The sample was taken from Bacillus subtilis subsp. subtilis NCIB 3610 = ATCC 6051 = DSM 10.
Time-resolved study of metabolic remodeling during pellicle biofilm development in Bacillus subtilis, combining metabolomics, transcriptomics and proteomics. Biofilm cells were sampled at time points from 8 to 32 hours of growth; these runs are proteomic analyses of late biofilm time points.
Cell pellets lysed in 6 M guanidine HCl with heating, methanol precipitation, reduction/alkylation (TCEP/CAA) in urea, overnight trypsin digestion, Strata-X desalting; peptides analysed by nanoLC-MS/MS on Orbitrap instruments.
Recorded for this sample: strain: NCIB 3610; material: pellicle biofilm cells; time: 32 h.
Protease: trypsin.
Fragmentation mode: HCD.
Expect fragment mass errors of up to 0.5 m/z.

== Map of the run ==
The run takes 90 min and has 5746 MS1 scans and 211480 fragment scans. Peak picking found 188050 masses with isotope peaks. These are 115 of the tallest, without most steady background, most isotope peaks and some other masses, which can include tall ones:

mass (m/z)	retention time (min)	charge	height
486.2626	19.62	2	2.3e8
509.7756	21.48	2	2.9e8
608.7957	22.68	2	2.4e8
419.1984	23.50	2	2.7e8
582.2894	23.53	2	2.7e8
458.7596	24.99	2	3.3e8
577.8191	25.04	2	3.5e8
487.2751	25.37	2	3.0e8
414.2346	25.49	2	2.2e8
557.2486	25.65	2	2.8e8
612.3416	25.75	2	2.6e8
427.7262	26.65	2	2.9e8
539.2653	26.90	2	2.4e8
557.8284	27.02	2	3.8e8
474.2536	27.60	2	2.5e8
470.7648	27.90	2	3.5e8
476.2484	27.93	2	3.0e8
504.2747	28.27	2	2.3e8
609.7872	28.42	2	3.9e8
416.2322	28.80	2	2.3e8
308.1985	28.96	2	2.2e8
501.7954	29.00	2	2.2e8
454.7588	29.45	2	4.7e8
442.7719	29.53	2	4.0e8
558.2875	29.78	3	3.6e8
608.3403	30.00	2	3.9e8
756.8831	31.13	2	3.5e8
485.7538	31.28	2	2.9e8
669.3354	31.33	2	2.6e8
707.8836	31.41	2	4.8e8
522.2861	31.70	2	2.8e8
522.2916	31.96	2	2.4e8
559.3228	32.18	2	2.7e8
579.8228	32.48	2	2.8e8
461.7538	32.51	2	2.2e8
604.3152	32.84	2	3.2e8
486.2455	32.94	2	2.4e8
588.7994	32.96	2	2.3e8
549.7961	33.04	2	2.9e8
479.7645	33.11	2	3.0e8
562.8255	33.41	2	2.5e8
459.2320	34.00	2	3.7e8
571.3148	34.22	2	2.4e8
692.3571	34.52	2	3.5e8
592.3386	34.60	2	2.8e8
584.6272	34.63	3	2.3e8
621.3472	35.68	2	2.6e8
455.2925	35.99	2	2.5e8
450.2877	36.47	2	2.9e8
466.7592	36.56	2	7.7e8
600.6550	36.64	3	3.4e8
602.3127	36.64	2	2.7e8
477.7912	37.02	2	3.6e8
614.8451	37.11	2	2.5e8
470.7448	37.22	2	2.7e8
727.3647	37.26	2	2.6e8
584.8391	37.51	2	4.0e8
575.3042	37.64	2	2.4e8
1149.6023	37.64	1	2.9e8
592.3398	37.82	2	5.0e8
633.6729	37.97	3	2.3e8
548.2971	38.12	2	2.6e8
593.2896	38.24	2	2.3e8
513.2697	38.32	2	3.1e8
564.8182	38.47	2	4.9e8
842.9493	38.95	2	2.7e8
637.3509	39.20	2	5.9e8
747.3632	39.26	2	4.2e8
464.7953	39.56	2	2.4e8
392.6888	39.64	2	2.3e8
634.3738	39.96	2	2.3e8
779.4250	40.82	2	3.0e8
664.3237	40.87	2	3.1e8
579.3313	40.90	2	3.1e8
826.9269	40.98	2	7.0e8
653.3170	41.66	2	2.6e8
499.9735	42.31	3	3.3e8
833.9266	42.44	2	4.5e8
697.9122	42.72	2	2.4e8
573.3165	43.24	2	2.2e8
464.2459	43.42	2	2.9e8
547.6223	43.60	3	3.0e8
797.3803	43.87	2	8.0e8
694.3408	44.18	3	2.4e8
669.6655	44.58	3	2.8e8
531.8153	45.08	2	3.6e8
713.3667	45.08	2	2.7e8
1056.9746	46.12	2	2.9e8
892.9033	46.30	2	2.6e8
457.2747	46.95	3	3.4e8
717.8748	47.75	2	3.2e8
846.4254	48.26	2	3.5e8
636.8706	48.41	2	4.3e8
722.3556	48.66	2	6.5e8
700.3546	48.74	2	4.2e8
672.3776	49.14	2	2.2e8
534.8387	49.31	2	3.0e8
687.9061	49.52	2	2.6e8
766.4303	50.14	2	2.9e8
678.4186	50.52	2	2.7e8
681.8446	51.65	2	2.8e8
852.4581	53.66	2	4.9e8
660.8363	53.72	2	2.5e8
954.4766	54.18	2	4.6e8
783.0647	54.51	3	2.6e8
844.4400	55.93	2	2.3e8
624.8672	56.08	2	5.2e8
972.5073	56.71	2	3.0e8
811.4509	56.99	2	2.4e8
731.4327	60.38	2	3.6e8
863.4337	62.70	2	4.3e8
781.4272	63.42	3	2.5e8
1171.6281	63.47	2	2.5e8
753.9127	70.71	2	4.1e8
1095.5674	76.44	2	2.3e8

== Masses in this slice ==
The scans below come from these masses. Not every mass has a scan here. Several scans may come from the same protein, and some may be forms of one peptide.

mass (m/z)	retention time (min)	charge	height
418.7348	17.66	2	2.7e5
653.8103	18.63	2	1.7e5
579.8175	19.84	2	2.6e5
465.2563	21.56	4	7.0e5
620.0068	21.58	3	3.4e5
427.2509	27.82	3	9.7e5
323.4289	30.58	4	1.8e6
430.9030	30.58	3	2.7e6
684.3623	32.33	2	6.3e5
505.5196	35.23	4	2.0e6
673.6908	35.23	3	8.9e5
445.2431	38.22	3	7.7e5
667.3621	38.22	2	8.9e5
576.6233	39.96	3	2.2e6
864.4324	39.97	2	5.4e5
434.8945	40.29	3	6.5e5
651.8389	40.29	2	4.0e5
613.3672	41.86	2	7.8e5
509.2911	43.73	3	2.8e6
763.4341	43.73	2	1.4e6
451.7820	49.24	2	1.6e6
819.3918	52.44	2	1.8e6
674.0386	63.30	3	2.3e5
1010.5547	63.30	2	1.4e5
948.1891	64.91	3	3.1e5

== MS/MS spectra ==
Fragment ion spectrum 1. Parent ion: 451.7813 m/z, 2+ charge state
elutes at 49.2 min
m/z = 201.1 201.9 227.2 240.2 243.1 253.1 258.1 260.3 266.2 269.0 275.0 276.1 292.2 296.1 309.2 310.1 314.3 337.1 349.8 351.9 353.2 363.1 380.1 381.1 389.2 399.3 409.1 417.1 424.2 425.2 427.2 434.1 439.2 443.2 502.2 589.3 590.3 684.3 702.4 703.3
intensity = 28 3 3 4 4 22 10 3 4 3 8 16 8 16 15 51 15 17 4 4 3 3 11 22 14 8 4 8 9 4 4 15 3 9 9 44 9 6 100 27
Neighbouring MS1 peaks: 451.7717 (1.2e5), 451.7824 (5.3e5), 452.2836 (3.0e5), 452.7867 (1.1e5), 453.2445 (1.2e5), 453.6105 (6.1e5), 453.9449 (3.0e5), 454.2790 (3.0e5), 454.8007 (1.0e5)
Fragment ions:
276.1: y2
389.2: y3
502.2: y4
589.3: y5
702.4: y6
351.9: y6^2+
201.1: b2
314.3: b3
258.1: y2-H2O
684.3: y6-H2O
399.3: y7-H2O^2+
296.1: b3-H2O
590.3: y5 isotope
703.3: y6 isotope
ID: SLLSLIEK (high, 99%)

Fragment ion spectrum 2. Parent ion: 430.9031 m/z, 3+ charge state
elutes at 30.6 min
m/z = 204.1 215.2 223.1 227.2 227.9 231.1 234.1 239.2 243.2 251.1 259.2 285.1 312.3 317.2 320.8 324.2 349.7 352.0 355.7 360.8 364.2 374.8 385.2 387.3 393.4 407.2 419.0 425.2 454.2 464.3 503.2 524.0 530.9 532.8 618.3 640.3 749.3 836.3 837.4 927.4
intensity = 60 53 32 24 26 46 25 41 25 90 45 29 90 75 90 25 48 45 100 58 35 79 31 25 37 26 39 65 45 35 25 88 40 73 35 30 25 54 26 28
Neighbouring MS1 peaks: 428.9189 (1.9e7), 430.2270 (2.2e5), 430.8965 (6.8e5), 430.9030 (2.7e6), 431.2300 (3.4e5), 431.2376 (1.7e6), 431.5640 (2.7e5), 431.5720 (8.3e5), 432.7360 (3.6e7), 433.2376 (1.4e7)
Fragment ions:
204.1: y2
317.2: y3
454.2: y4
227.9: y4^2+
640.3: y5
320.8: y5^2+
927.4: y8
464.3: y8^2+
532.8: y9^2+
355.7: y9^3+
393.4: y10^3+
227.2: b2
364.2: b3
387.3: y10-H2O^3+
425.2: parent-H2O^3+
ID: ILHTADWHLGK (high, 99%)

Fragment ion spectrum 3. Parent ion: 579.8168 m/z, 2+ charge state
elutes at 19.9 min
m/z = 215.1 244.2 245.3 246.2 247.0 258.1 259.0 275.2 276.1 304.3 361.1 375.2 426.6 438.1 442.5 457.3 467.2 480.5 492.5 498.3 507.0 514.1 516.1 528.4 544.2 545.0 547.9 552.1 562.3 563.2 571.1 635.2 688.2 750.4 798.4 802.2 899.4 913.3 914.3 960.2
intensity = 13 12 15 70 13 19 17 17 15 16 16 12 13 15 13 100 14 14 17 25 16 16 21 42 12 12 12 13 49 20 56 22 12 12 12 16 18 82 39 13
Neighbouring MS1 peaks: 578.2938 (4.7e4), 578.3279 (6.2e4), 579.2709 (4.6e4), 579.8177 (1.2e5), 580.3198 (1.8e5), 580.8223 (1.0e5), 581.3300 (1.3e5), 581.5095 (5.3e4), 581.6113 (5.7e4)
Fragment ions:
246.2: y2
361.1: y3
498.3: b4
635.2: b5
798.4: b6
913.3: b7
457.3: b7^2+
571.1: parent-H2O^2+
914.3: b7 isotope
ID: LLRDHYDVK (medium, 75%) / anything else (very low, 25%)

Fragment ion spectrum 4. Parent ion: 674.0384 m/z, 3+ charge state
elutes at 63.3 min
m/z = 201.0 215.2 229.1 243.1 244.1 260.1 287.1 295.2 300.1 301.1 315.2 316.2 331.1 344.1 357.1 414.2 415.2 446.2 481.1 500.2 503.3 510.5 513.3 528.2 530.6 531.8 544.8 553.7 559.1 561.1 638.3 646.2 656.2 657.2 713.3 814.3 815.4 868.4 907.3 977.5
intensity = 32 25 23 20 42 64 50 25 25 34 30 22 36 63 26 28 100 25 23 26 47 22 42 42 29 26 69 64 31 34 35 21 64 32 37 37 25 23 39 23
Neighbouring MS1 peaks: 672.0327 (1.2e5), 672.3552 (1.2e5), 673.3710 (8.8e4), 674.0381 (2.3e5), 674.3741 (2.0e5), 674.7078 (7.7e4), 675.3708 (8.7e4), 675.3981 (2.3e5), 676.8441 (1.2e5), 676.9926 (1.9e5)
Fragment ions:
244.1: y2
301.1: y3
414.2: y4
713.3: y7
357.1: y7^2+
814.3: y8
977.5: y9
287.1: b3
513.3: y5 or b5
815.4: y8 isotope
ID: SAQILSDLTNYTSIVLGPK (fairly high, 90%)

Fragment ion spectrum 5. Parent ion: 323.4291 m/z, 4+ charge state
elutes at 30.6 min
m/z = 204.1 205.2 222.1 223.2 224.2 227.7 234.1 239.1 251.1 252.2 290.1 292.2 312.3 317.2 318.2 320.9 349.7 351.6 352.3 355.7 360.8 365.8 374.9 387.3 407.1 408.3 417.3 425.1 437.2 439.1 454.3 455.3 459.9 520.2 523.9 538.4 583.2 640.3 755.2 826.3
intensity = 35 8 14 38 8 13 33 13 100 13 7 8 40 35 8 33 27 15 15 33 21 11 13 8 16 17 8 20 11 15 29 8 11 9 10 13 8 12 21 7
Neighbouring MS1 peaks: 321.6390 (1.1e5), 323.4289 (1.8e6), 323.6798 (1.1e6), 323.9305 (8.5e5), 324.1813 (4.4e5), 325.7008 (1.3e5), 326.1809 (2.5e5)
Same neutral mass as scan 2, in a different charge state and at about the same time. Recurring here: that scan's y2, y3, y4, y4^2+, y5, y5^2+ and y9^3+.
Fragment ions:
204.1: y2
317.2: y3
454.3: y4
227.7: y4^2+
640.3: y5
320.9: y5^2+
755.2: y6
826.3: y7
355.7: y9^3+
523.9: y9-H2O^2+
455.3: y4 isotope
ID: ILHTADWHLGK (high, 99%)

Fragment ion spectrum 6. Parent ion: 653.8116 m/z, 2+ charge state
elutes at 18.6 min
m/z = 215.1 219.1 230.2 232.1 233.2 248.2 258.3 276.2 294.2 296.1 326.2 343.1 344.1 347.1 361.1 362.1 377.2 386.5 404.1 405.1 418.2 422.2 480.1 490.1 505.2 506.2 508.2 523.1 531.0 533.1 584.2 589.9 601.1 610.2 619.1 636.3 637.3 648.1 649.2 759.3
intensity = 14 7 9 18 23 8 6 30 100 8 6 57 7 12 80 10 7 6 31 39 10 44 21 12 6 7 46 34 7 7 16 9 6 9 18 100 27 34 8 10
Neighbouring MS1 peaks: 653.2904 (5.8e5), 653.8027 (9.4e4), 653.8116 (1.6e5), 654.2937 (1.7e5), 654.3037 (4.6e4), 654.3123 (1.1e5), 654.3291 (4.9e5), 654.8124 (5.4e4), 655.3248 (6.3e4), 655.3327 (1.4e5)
Fragment ions:
422.2: y3
648.1: y5
219.1: b2
347.1: b3
418.2: b4
258.3: y2-NH3
404.1: y3-H2O
533.1: y4-H2O
759.3: y6-NH3
649.2: y5 isotope
ID: AM(+15.99)QALQPEM(+15.99)QK (high, 99%)

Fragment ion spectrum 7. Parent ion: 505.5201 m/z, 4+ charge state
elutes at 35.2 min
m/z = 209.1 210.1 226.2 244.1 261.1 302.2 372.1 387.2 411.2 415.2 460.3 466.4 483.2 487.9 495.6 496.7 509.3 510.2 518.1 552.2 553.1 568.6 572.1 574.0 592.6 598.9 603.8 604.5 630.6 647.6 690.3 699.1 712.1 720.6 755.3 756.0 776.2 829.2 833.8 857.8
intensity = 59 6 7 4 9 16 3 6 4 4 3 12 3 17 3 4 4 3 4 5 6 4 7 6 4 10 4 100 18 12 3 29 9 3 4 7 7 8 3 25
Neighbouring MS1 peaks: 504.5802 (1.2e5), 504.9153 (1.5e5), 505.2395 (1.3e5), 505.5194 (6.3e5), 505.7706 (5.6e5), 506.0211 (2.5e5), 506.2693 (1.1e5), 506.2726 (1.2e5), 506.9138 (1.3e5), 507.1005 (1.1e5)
Fragment ions:
261.1: y2
647.6: y5
574.0: y9^2+
630.6: y10^2+
699.1: y11^2+
466.4: y11^3+
829.2: y13^2+
857.8: y14^2+
209.1: b2
244.1: y2-NH3
372.1: y3-NH3
604.5: y15^3+ or b11-H2O^2+
ID: AHPGFIHIRPVFEEQNK (high, 99%)

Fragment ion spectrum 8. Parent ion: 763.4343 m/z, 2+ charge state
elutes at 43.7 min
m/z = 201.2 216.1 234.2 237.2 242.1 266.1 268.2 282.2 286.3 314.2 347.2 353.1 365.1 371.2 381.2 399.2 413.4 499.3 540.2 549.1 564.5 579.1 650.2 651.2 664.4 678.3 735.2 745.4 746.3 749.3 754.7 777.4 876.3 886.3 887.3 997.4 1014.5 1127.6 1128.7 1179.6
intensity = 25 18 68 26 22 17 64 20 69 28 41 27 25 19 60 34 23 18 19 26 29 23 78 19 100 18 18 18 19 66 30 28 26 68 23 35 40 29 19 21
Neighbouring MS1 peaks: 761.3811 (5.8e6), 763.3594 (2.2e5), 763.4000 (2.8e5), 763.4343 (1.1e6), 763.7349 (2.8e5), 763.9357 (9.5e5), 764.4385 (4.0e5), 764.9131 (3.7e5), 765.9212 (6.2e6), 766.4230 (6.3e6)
Fragment ions:
234.2: y2
347.2: y3
549.1: y5
650.2: y6
749.3: y7
886.3: y8
1014.5: y9
1127.6: y10
564.5: y10^2+
664.4: y12^2+
286.3: b3
399.2: b4
777.4: b7
876.3: b8
1179.6: b11
216.1: y2-H2O
268.2: b3-H2O
381.2: b4-H2O
371.2: a4
754.7: parent-H2O^2+
651.2: y6 isotope
887.3: y8 isotope
1128.7: y10 isotope
ID: VVSLLQHVTSDLSK (high, 99%)

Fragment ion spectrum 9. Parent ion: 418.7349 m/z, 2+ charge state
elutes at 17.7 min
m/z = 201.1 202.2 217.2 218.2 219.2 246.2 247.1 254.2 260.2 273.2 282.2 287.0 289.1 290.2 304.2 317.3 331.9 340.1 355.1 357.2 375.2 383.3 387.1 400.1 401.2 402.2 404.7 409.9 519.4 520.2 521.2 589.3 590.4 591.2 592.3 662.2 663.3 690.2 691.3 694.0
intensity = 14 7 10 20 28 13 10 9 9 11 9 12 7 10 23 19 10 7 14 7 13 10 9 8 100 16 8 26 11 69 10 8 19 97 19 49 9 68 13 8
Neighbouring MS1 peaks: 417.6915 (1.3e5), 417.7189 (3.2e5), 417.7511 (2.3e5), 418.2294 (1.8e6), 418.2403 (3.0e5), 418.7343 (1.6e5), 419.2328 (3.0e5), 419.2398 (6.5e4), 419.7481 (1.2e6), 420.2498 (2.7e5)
Fragment ions:
246.2: y2
304.2: b2
520.2: b4
591.2: b5
690.2: b6
287.0: b2-NH3
387.1: b3-H2O
409.9: parent-H2O^2+
521.2: b4 isotope
592.3: b5 isotope
691.3: b6 isotope
ID: FRTDAVK (fairly high, 95%)

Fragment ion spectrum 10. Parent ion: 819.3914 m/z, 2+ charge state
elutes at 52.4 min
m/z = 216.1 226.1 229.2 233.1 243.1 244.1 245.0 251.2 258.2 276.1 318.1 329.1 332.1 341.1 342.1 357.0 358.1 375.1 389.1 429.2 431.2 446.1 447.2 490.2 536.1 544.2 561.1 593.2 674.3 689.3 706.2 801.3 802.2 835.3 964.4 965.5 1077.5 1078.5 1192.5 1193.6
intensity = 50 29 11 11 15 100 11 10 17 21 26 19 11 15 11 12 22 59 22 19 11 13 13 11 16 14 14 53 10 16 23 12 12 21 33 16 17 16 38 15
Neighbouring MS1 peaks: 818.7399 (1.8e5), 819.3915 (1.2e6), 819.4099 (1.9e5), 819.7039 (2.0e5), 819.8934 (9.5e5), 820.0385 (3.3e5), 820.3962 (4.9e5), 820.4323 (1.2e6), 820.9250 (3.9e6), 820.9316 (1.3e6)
Fragment ions:
276.1: y2
389.1: y3
536.1: y4
593.2: y5
706.2: y6
835.3: y7
964.4: y8
1077.5: y9
1192.5: y10
244.1: b2
375.1: b3
446.1: b4
561.1: b5
674.3: b6
689.3: y6-NH3
226.1: b2-H2O
357.0: b3-H2O
358.1: b3-NH3
544.2: b5-NH3
216.1: a2
965.5: y8 isotope
1193.6: y10 isotope
ID: NEMADLEELGFIEK (high, 99%)

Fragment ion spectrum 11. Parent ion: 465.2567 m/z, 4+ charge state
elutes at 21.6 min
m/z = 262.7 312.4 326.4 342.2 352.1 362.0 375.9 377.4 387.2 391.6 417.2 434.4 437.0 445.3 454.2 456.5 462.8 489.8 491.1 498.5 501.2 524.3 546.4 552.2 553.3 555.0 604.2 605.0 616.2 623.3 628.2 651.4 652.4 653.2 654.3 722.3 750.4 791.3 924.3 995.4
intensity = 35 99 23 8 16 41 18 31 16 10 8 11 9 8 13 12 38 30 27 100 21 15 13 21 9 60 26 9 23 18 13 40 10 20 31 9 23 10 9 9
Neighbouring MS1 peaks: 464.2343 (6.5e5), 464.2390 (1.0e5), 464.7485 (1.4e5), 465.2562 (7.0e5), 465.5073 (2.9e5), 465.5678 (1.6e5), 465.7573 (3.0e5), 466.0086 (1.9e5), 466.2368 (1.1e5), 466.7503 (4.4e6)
Fragment ions:
387.2: y3
501.2: y4
616.2: y5
377.4: y6^2+
924.3: y8
462.8: y8^2+
995.4: y9
498.5: y9^2+
555.0: y10^2+
604.2: y11^2+
654.3: y12^2+
342.2: b3
552.2: b5
651.4: b6
326.4: b6^2+
375.9: b7^2+
312.4: b9^3+
652.4: b6 isotope
ID: GKRPIVVIAGNHDNPDR (high, 99%)

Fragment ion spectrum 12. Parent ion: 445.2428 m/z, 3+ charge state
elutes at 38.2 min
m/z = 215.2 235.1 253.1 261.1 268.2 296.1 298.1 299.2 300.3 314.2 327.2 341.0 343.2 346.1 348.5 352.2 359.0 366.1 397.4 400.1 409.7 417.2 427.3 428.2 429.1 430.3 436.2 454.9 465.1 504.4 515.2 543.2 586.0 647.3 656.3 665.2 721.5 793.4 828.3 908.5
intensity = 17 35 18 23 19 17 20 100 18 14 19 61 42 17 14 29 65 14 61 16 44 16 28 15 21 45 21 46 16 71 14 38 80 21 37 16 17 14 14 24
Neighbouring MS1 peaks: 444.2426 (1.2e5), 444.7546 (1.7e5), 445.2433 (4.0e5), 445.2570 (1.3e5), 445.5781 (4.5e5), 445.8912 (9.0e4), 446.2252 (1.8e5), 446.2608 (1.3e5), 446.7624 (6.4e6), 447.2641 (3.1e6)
Fragment ions:
343.2: y3
430.3: y4
543.2: y5
656.3: y6
793.4: y7
397.4: y7^2+
908.5: y8
454.9: y8^2+
504.4: y9^2+
586.0: y10^2+
327.2: b2
299.2: a2
ID: YYVDHLLSPVK (high, 99%)

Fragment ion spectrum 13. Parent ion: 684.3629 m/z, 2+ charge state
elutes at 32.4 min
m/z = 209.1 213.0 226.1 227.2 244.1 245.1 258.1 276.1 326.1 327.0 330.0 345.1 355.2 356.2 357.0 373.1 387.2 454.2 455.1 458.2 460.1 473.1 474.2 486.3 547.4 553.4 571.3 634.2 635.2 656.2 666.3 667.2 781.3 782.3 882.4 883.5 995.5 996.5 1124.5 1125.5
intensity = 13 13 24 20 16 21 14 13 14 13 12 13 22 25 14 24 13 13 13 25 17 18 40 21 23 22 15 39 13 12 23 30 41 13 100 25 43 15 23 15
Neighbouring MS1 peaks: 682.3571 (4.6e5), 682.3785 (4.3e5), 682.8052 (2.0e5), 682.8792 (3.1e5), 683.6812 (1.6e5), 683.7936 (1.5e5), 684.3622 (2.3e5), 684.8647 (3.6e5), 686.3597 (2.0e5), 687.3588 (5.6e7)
Fragment ions:
460.1: y4
547.4: y5
634.2: y6
781.3: y7
882.4: y8
995.5: y9
1124.5: y10
244.1: b2
373.1: b3
486.3: b4
226.1: b2-H2O
355.2: b3-H2O
356.2: b3-NH3
345.1: a3
458.2: a4
635.2: y6 isotope
782.3: y7 isotope
883.5: y8 isotope
996.5: y9 isotope
1125.5: y10 isotope
ID: KDEITFSSATIR (high, 99%)

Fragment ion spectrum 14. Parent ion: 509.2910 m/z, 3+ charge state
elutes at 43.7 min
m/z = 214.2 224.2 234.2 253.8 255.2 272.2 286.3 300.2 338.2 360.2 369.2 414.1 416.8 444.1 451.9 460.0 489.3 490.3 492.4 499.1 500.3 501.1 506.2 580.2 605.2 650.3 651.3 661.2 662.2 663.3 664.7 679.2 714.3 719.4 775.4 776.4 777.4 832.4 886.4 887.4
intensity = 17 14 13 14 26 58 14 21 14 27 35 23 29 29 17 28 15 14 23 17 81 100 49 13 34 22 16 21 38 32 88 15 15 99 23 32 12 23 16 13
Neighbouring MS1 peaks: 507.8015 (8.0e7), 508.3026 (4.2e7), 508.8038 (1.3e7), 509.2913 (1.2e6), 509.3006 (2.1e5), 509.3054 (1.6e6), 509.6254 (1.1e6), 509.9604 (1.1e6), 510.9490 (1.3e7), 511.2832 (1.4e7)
Same neutral mass as scan 8, in a different charge state and at about the same time. The peaks in common include that scan's b3, y2, y6, y8 and y12^2+.
Fragment ions:
234.2: y2
650.3: y6
886.4: y8
664.7: y12^2+
714.3: y13^2+
286.3: b3
489.3: b9^2+
ID: VVSLLQHVTSDLSK (high, 99%)

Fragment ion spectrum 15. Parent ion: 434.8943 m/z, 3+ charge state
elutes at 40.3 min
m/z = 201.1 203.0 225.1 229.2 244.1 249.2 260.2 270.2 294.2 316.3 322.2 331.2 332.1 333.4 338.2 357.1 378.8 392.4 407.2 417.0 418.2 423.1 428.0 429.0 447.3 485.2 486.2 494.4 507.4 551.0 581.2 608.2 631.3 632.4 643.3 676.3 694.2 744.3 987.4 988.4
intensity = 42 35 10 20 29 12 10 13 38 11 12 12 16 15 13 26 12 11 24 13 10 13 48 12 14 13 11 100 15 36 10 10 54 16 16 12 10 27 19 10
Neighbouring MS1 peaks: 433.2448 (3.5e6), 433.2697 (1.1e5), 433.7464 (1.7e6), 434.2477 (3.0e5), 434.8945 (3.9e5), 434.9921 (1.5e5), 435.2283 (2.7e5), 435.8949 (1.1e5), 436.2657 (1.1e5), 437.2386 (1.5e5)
Fragment ions:
294.2: y2
407.2: y3
631.3: y5
316.3: y5^2+
744.3: y6
987.4: y8
494.4: y8^2+
551.0: y9^2+
608.2: y10^2+
203.0: b2
485.2: y8-H2O^2+
632.4: y5 isotope
988.4: y8 isotope
ID: SDLDQIHSIFK (high, 99%)

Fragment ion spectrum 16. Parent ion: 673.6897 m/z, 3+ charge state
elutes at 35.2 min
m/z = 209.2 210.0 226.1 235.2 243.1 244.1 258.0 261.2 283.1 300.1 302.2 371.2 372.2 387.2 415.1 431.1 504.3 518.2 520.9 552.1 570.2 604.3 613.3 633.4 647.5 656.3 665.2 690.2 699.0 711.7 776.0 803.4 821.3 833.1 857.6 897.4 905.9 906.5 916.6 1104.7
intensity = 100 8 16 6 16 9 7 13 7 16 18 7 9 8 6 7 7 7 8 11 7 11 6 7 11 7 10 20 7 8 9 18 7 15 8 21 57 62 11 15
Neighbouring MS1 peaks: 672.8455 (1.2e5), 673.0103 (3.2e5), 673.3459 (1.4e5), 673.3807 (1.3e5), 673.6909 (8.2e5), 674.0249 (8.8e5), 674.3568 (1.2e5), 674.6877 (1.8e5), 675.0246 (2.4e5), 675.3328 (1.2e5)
The same neutral mass as scan 7, at another charge and at about the same time. The peaks in common include scan 7's b2, y2, y5, y11^2+ and y14^2+.
Fragment ions:
261.2: y2
518.2: y4
647.5: y5
699.0: y11^2+
504.3: y12^3+
857.6: y14^2+
905.9: y15^2+
209.2: b2
613.3: b11^2+
243.1: y2-H2O
371.2: y3-H2O
372.2: y3-NH3
604.3: b11-H2O^2+ or y15^3+
ID: AHPGFIHIRPVFEEQNK (fairly high, 90%)

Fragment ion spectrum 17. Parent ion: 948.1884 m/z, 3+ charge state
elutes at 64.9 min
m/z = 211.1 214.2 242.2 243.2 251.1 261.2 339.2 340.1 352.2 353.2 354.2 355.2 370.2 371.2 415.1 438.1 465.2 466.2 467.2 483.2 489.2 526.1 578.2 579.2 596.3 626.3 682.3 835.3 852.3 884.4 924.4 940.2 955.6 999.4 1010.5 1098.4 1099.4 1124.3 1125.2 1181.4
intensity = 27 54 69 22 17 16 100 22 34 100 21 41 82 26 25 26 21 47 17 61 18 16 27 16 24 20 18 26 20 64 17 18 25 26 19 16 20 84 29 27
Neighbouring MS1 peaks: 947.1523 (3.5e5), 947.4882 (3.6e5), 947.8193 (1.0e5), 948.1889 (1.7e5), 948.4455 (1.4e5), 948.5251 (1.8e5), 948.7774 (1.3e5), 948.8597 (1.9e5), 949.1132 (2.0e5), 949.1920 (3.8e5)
Fragment ions:
261.2: y2
489.2: y4
626.3: y5
999.4: y9
1098.4: y10
1124.3: y21^2+
242.2: b2
370.2: b3
483.2: b4
596.3: b5
352.2: b3-H2O
353.2: b3-NH3
465.2: b4-H2O
578.2: b5-H2O
214.2: a2
466.2: y13^3+ or b4-NH3
354.2: b3-NH3 isotope
371.2: b3 isotope
ID: QIQIIPIQPDMAVAILVTNTGHVENK (fairly high, 90%)

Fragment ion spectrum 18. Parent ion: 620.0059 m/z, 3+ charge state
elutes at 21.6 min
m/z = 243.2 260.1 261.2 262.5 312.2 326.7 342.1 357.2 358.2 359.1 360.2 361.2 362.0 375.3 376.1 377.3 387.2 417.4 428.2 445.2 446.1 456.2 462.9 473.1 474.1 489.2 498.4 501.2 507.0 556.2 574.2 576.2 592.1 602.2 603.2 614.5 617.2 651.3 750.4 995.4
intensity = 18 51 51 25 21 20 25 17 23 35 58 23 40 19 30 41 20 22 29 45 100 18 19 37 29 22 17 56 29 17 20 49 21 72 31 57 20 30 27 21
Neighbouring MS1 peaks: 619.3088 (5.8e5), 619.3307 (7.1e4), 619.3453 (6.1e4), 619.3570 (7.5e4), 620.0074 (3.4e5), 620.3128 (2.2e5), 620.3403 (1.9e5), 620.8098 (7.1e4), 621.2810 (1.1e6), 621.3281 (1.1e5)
The same neutral mass as scan 11, at another charge and at about the same time. Shared peaks include that scan's b7^2+, b9^3+, y3, y4, y6^2+, y8^2+, y9 and y9^2+.
Fragment ions:
387.2: y3
501.2: y4
377.3: y6^2+
462.9: y8^2+
995.4: y9
498.4: y9^2+
342.1: b3
651.3: b6
750.4: b7
376.1: b7^2+
312.2: b9^3+
489.2: y9-H2O^2+
ID: GKRPIVVIAGNHDNPDR (high, 99%)

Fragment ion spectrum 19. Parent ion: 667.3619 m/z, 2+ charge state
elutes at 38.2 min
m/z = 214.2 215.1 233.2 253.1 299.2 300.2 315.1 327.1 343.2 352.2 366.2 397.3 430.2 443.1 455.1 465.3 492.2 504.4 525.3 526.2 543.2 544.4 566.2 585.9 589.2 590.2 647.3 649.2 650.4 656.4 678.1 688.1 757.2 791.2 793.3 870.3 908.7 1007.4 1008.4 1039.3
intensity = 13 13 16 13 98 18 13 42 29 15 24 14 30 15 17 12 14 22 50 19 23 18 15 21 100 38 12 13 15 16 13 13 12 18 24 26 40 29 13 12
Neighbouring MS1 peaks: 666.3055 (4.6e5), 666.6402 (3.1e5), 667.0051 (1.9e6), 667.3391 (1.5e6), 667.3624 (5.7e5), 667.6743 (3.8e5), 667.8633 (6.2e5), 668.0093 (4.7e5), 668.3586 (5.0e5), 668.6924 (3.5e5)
The same neutral mass as scan 12, at another charge and at about the same time. The peaks in common include that scan's y4, y5, y6, y7, y7^2+, y8, y9^2+ and y10^2+.
Fragment ions:
343.2: y3
430.2: y4
543.2: y5
656.4: y6
793.3: y7
397.3: y7^2+
908.7: y8
1007.4: y9
504.4: y9^2+
585.9: y10^2+
327.1: b2
678.1: b5
791.2: b6
299.2: a2
1008.4: y9 isotope
ID: YYVDHLLSPVK (high, 99%)

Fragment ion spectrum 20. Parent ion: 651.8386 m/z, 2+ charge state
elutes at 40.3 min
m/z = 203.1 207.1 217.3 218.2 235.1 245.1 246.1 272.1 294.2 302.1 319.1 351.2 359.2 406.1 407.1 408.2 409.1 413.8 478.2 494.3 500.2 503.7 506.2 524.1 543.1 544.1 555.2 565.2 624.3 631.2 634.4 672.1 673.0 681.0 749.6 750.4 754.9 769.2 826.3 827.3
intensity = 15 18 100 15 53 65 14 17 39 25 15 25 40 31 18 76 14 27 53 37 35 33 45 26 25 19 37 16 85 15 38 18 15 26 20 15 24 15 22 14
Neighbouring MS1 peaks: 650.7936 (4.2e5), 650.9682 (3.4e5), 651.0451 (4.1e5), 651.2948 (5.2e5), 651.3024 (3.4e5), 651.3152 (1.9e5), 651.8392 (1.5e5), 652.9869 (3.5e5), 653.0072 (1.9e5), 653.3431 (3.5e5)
Same neutral mass as scan 15, in a different charge state and at about the same time. Recurring here: scan 15's b2, y2 and y5.
Fragment ions:
294.2: y2
494.3: y4
631.2: y5
203.1: b2
ID: SDLDQIHSIFK (fairly high, 90%)

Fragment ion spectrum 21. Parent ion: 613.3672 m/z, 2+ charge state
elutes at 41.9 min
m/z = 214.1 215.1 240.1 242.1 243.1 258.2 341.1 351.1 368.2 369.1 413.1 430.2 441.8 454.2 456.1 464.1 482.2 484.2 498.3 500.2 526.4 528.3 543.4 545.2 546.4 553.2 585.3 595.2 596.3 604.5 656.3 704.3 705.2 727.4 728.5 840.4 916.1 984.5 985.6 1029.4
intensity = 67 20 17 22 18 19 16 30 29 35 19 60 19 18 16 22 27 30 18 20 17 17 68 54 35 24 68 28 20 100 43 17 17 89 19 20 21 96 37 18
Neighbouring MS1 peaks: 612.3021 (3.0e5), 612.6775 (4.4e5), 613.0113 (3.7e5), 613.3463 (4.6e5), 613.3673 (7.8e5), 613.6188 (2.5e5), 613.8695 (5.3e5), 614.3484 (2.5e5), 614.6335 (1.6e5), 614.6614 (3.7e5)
Fragment ions:
430.2: y4
543.4: y5
656.3: y6
727.4: y7
840.4: y8
464.1: y9^2+
984.5: y10
242.1: b2
413.1: y4-NH3
368.2: b4-H2O
369.1: b4-NH3
482.2: b5-NH3
553.2: b6-NH3
214.1: a2
604.5: parent-H2O^2+
728.5: y7 isotope
985.6: y10 isotope
ID: QIGSIAIIGPTR (high, 99%)

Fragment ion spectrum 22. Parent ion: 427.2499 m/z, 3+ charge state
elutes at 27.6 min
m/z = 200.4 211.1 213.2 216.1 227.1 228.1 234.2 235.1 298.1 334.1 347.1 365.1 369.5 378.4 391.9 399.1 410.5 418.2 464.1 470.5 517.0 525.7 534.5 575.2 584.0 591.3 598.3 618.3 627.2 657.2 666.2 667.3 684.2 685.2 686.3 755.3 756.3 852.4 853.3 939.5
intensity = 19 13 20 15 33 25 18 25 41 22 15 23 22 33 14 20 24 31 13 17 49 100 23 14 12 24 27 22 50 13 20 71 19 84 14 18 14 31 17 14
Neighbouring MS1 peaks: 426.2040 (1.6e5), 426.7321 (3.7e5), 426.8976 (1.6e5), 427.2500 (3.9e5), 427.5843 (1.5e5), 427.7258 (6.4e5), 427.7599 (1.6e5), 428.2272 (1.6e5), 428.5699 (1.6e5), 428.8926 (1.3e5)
Fragment ions:
347.1: y3
517.0: y5
618.3: y6
755.3: y7
378.4: y7^2+
852.4: y8
939.5: y9
470.5: y9^2+
534.5: y10^2+
584.0: y11^2+
213.2: b2
410.5: b8^2+
853.3: y8 isotope
ID: LVQSPHTGISIK (high, 99%)

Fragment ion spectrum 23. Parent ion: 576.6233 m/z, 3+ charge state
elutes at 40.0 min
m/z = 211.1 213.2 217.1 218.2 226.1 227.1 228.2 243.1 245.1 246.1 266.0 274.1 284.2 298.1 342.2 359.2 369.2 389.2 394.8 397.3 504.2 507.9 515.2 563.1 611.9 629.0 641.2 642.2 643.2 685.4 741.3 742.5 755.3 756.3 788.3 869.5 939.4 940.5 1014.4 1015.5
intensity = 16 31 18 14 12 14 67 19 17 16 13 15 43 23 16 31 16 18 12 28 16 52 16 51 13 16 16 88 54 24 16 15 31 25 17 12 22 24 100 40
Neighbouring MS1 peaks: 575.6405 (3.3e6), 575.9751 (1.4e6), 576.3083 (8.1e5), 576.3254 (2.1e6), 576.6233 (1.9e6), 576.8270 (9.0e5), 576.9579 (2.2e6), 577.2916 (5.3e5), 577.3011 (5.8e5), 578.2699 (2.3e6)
Fragment ions:
389.2: y3
504.2: y4
641.2: y5
788.3: y6
394.8: y6^2+
1014.4: y8
507.9: y8^2+
629.0: y10^2+
685.4: y11^2+
228.2: b2
359.2: b3
940.5: b8
211.1: b2-NH3
342.2: b3-NH3
397.3: b7-H2O^2+
1015.5: y8 isotope
ID: INMLNQPEFHDITR (high, 99%)

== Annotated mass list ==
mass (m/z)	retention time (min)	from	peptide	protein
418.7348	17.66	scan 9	FRTDAVK	sbcD
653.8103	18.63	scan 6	AM(+15.99)QALQPEM(+15.99)QK	misCA
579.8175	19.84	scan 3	LLRDHYDVK (uncertain)	sbcD, if the peptide is right
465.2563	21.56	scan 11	GKRPIVVIAGNHDNPDR	sbcD
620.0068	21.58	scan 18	GKRPIVVIAGNHDNPDR	sbcD
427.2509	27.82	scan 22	LVQSPHTGISIK	hrcA
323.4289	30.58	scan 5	ILHTADWHLGK	sbcD
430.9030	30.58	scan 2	ILHTADWHLGK	sbcD
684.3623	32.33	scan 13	KDEITFSSATIR	hrcA
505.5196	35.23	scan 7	AHPGFIHIRPVFEEQNK	sbcD
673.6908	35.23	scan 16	AHPGFIHIRPVFEEQNK	sbcD
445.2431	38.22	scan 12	YYVDHLLSPVK	hrcA
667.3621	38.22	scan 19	YYVDHLLSPVK	hrcA
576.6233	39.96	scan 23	INMLNQPEFHDITR	hrcA
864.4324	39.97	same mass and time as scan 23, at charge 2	INMLNQPEFHDITR	hrcA
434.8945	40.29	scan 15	SDLDQIHSIFK	hrcA
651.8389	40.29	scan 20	SDLDQIHSIFK	hrcA
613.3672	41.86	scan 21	QIGSIAIIGPTR	hrcA
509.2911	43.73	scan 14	VVSLLQHVTSDLSK	hrcA
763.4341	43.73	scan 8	VVSLLQHVTSDLSK	hrcA
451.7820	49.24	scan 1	SLLSLIEK	hrcA
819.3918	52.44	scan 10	NEMADLEELGFIEK	hrcA
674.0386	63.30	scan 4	SAQILSDLTNYTSIVLGPK	hrcA
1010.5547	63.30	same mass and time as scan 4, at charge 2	SAQILSDLTNYTSIVLGPK	hrcA
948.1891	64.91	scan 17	QIQIIPIQPDMAVAILVTNTGHVENK	hrcA

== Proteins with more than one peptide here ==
- Scans 1, 4, 8, 10, 12, 13, 14, 15, 17, 19, 20, 21, 22 and 23: 11 peptides of Heat-inducible transcription repressor HrcA (hrcA, P25499). These scans cover residues 32-57, 73-83, 87-97, 110-128, 136-161, 238-251, 254-261, 268-279, 305-316 and 322-335 of its 343 residues.
- Scans 2, 5, 7, 9, 11, 16 and 18: 4 peptides of Nuclease SbcCD subunit D (sbcD, P23479). These scans cover residues 3-13, 74-90, 170-176 and 325-341 of its 391 residues. Scan 3 may belong here too.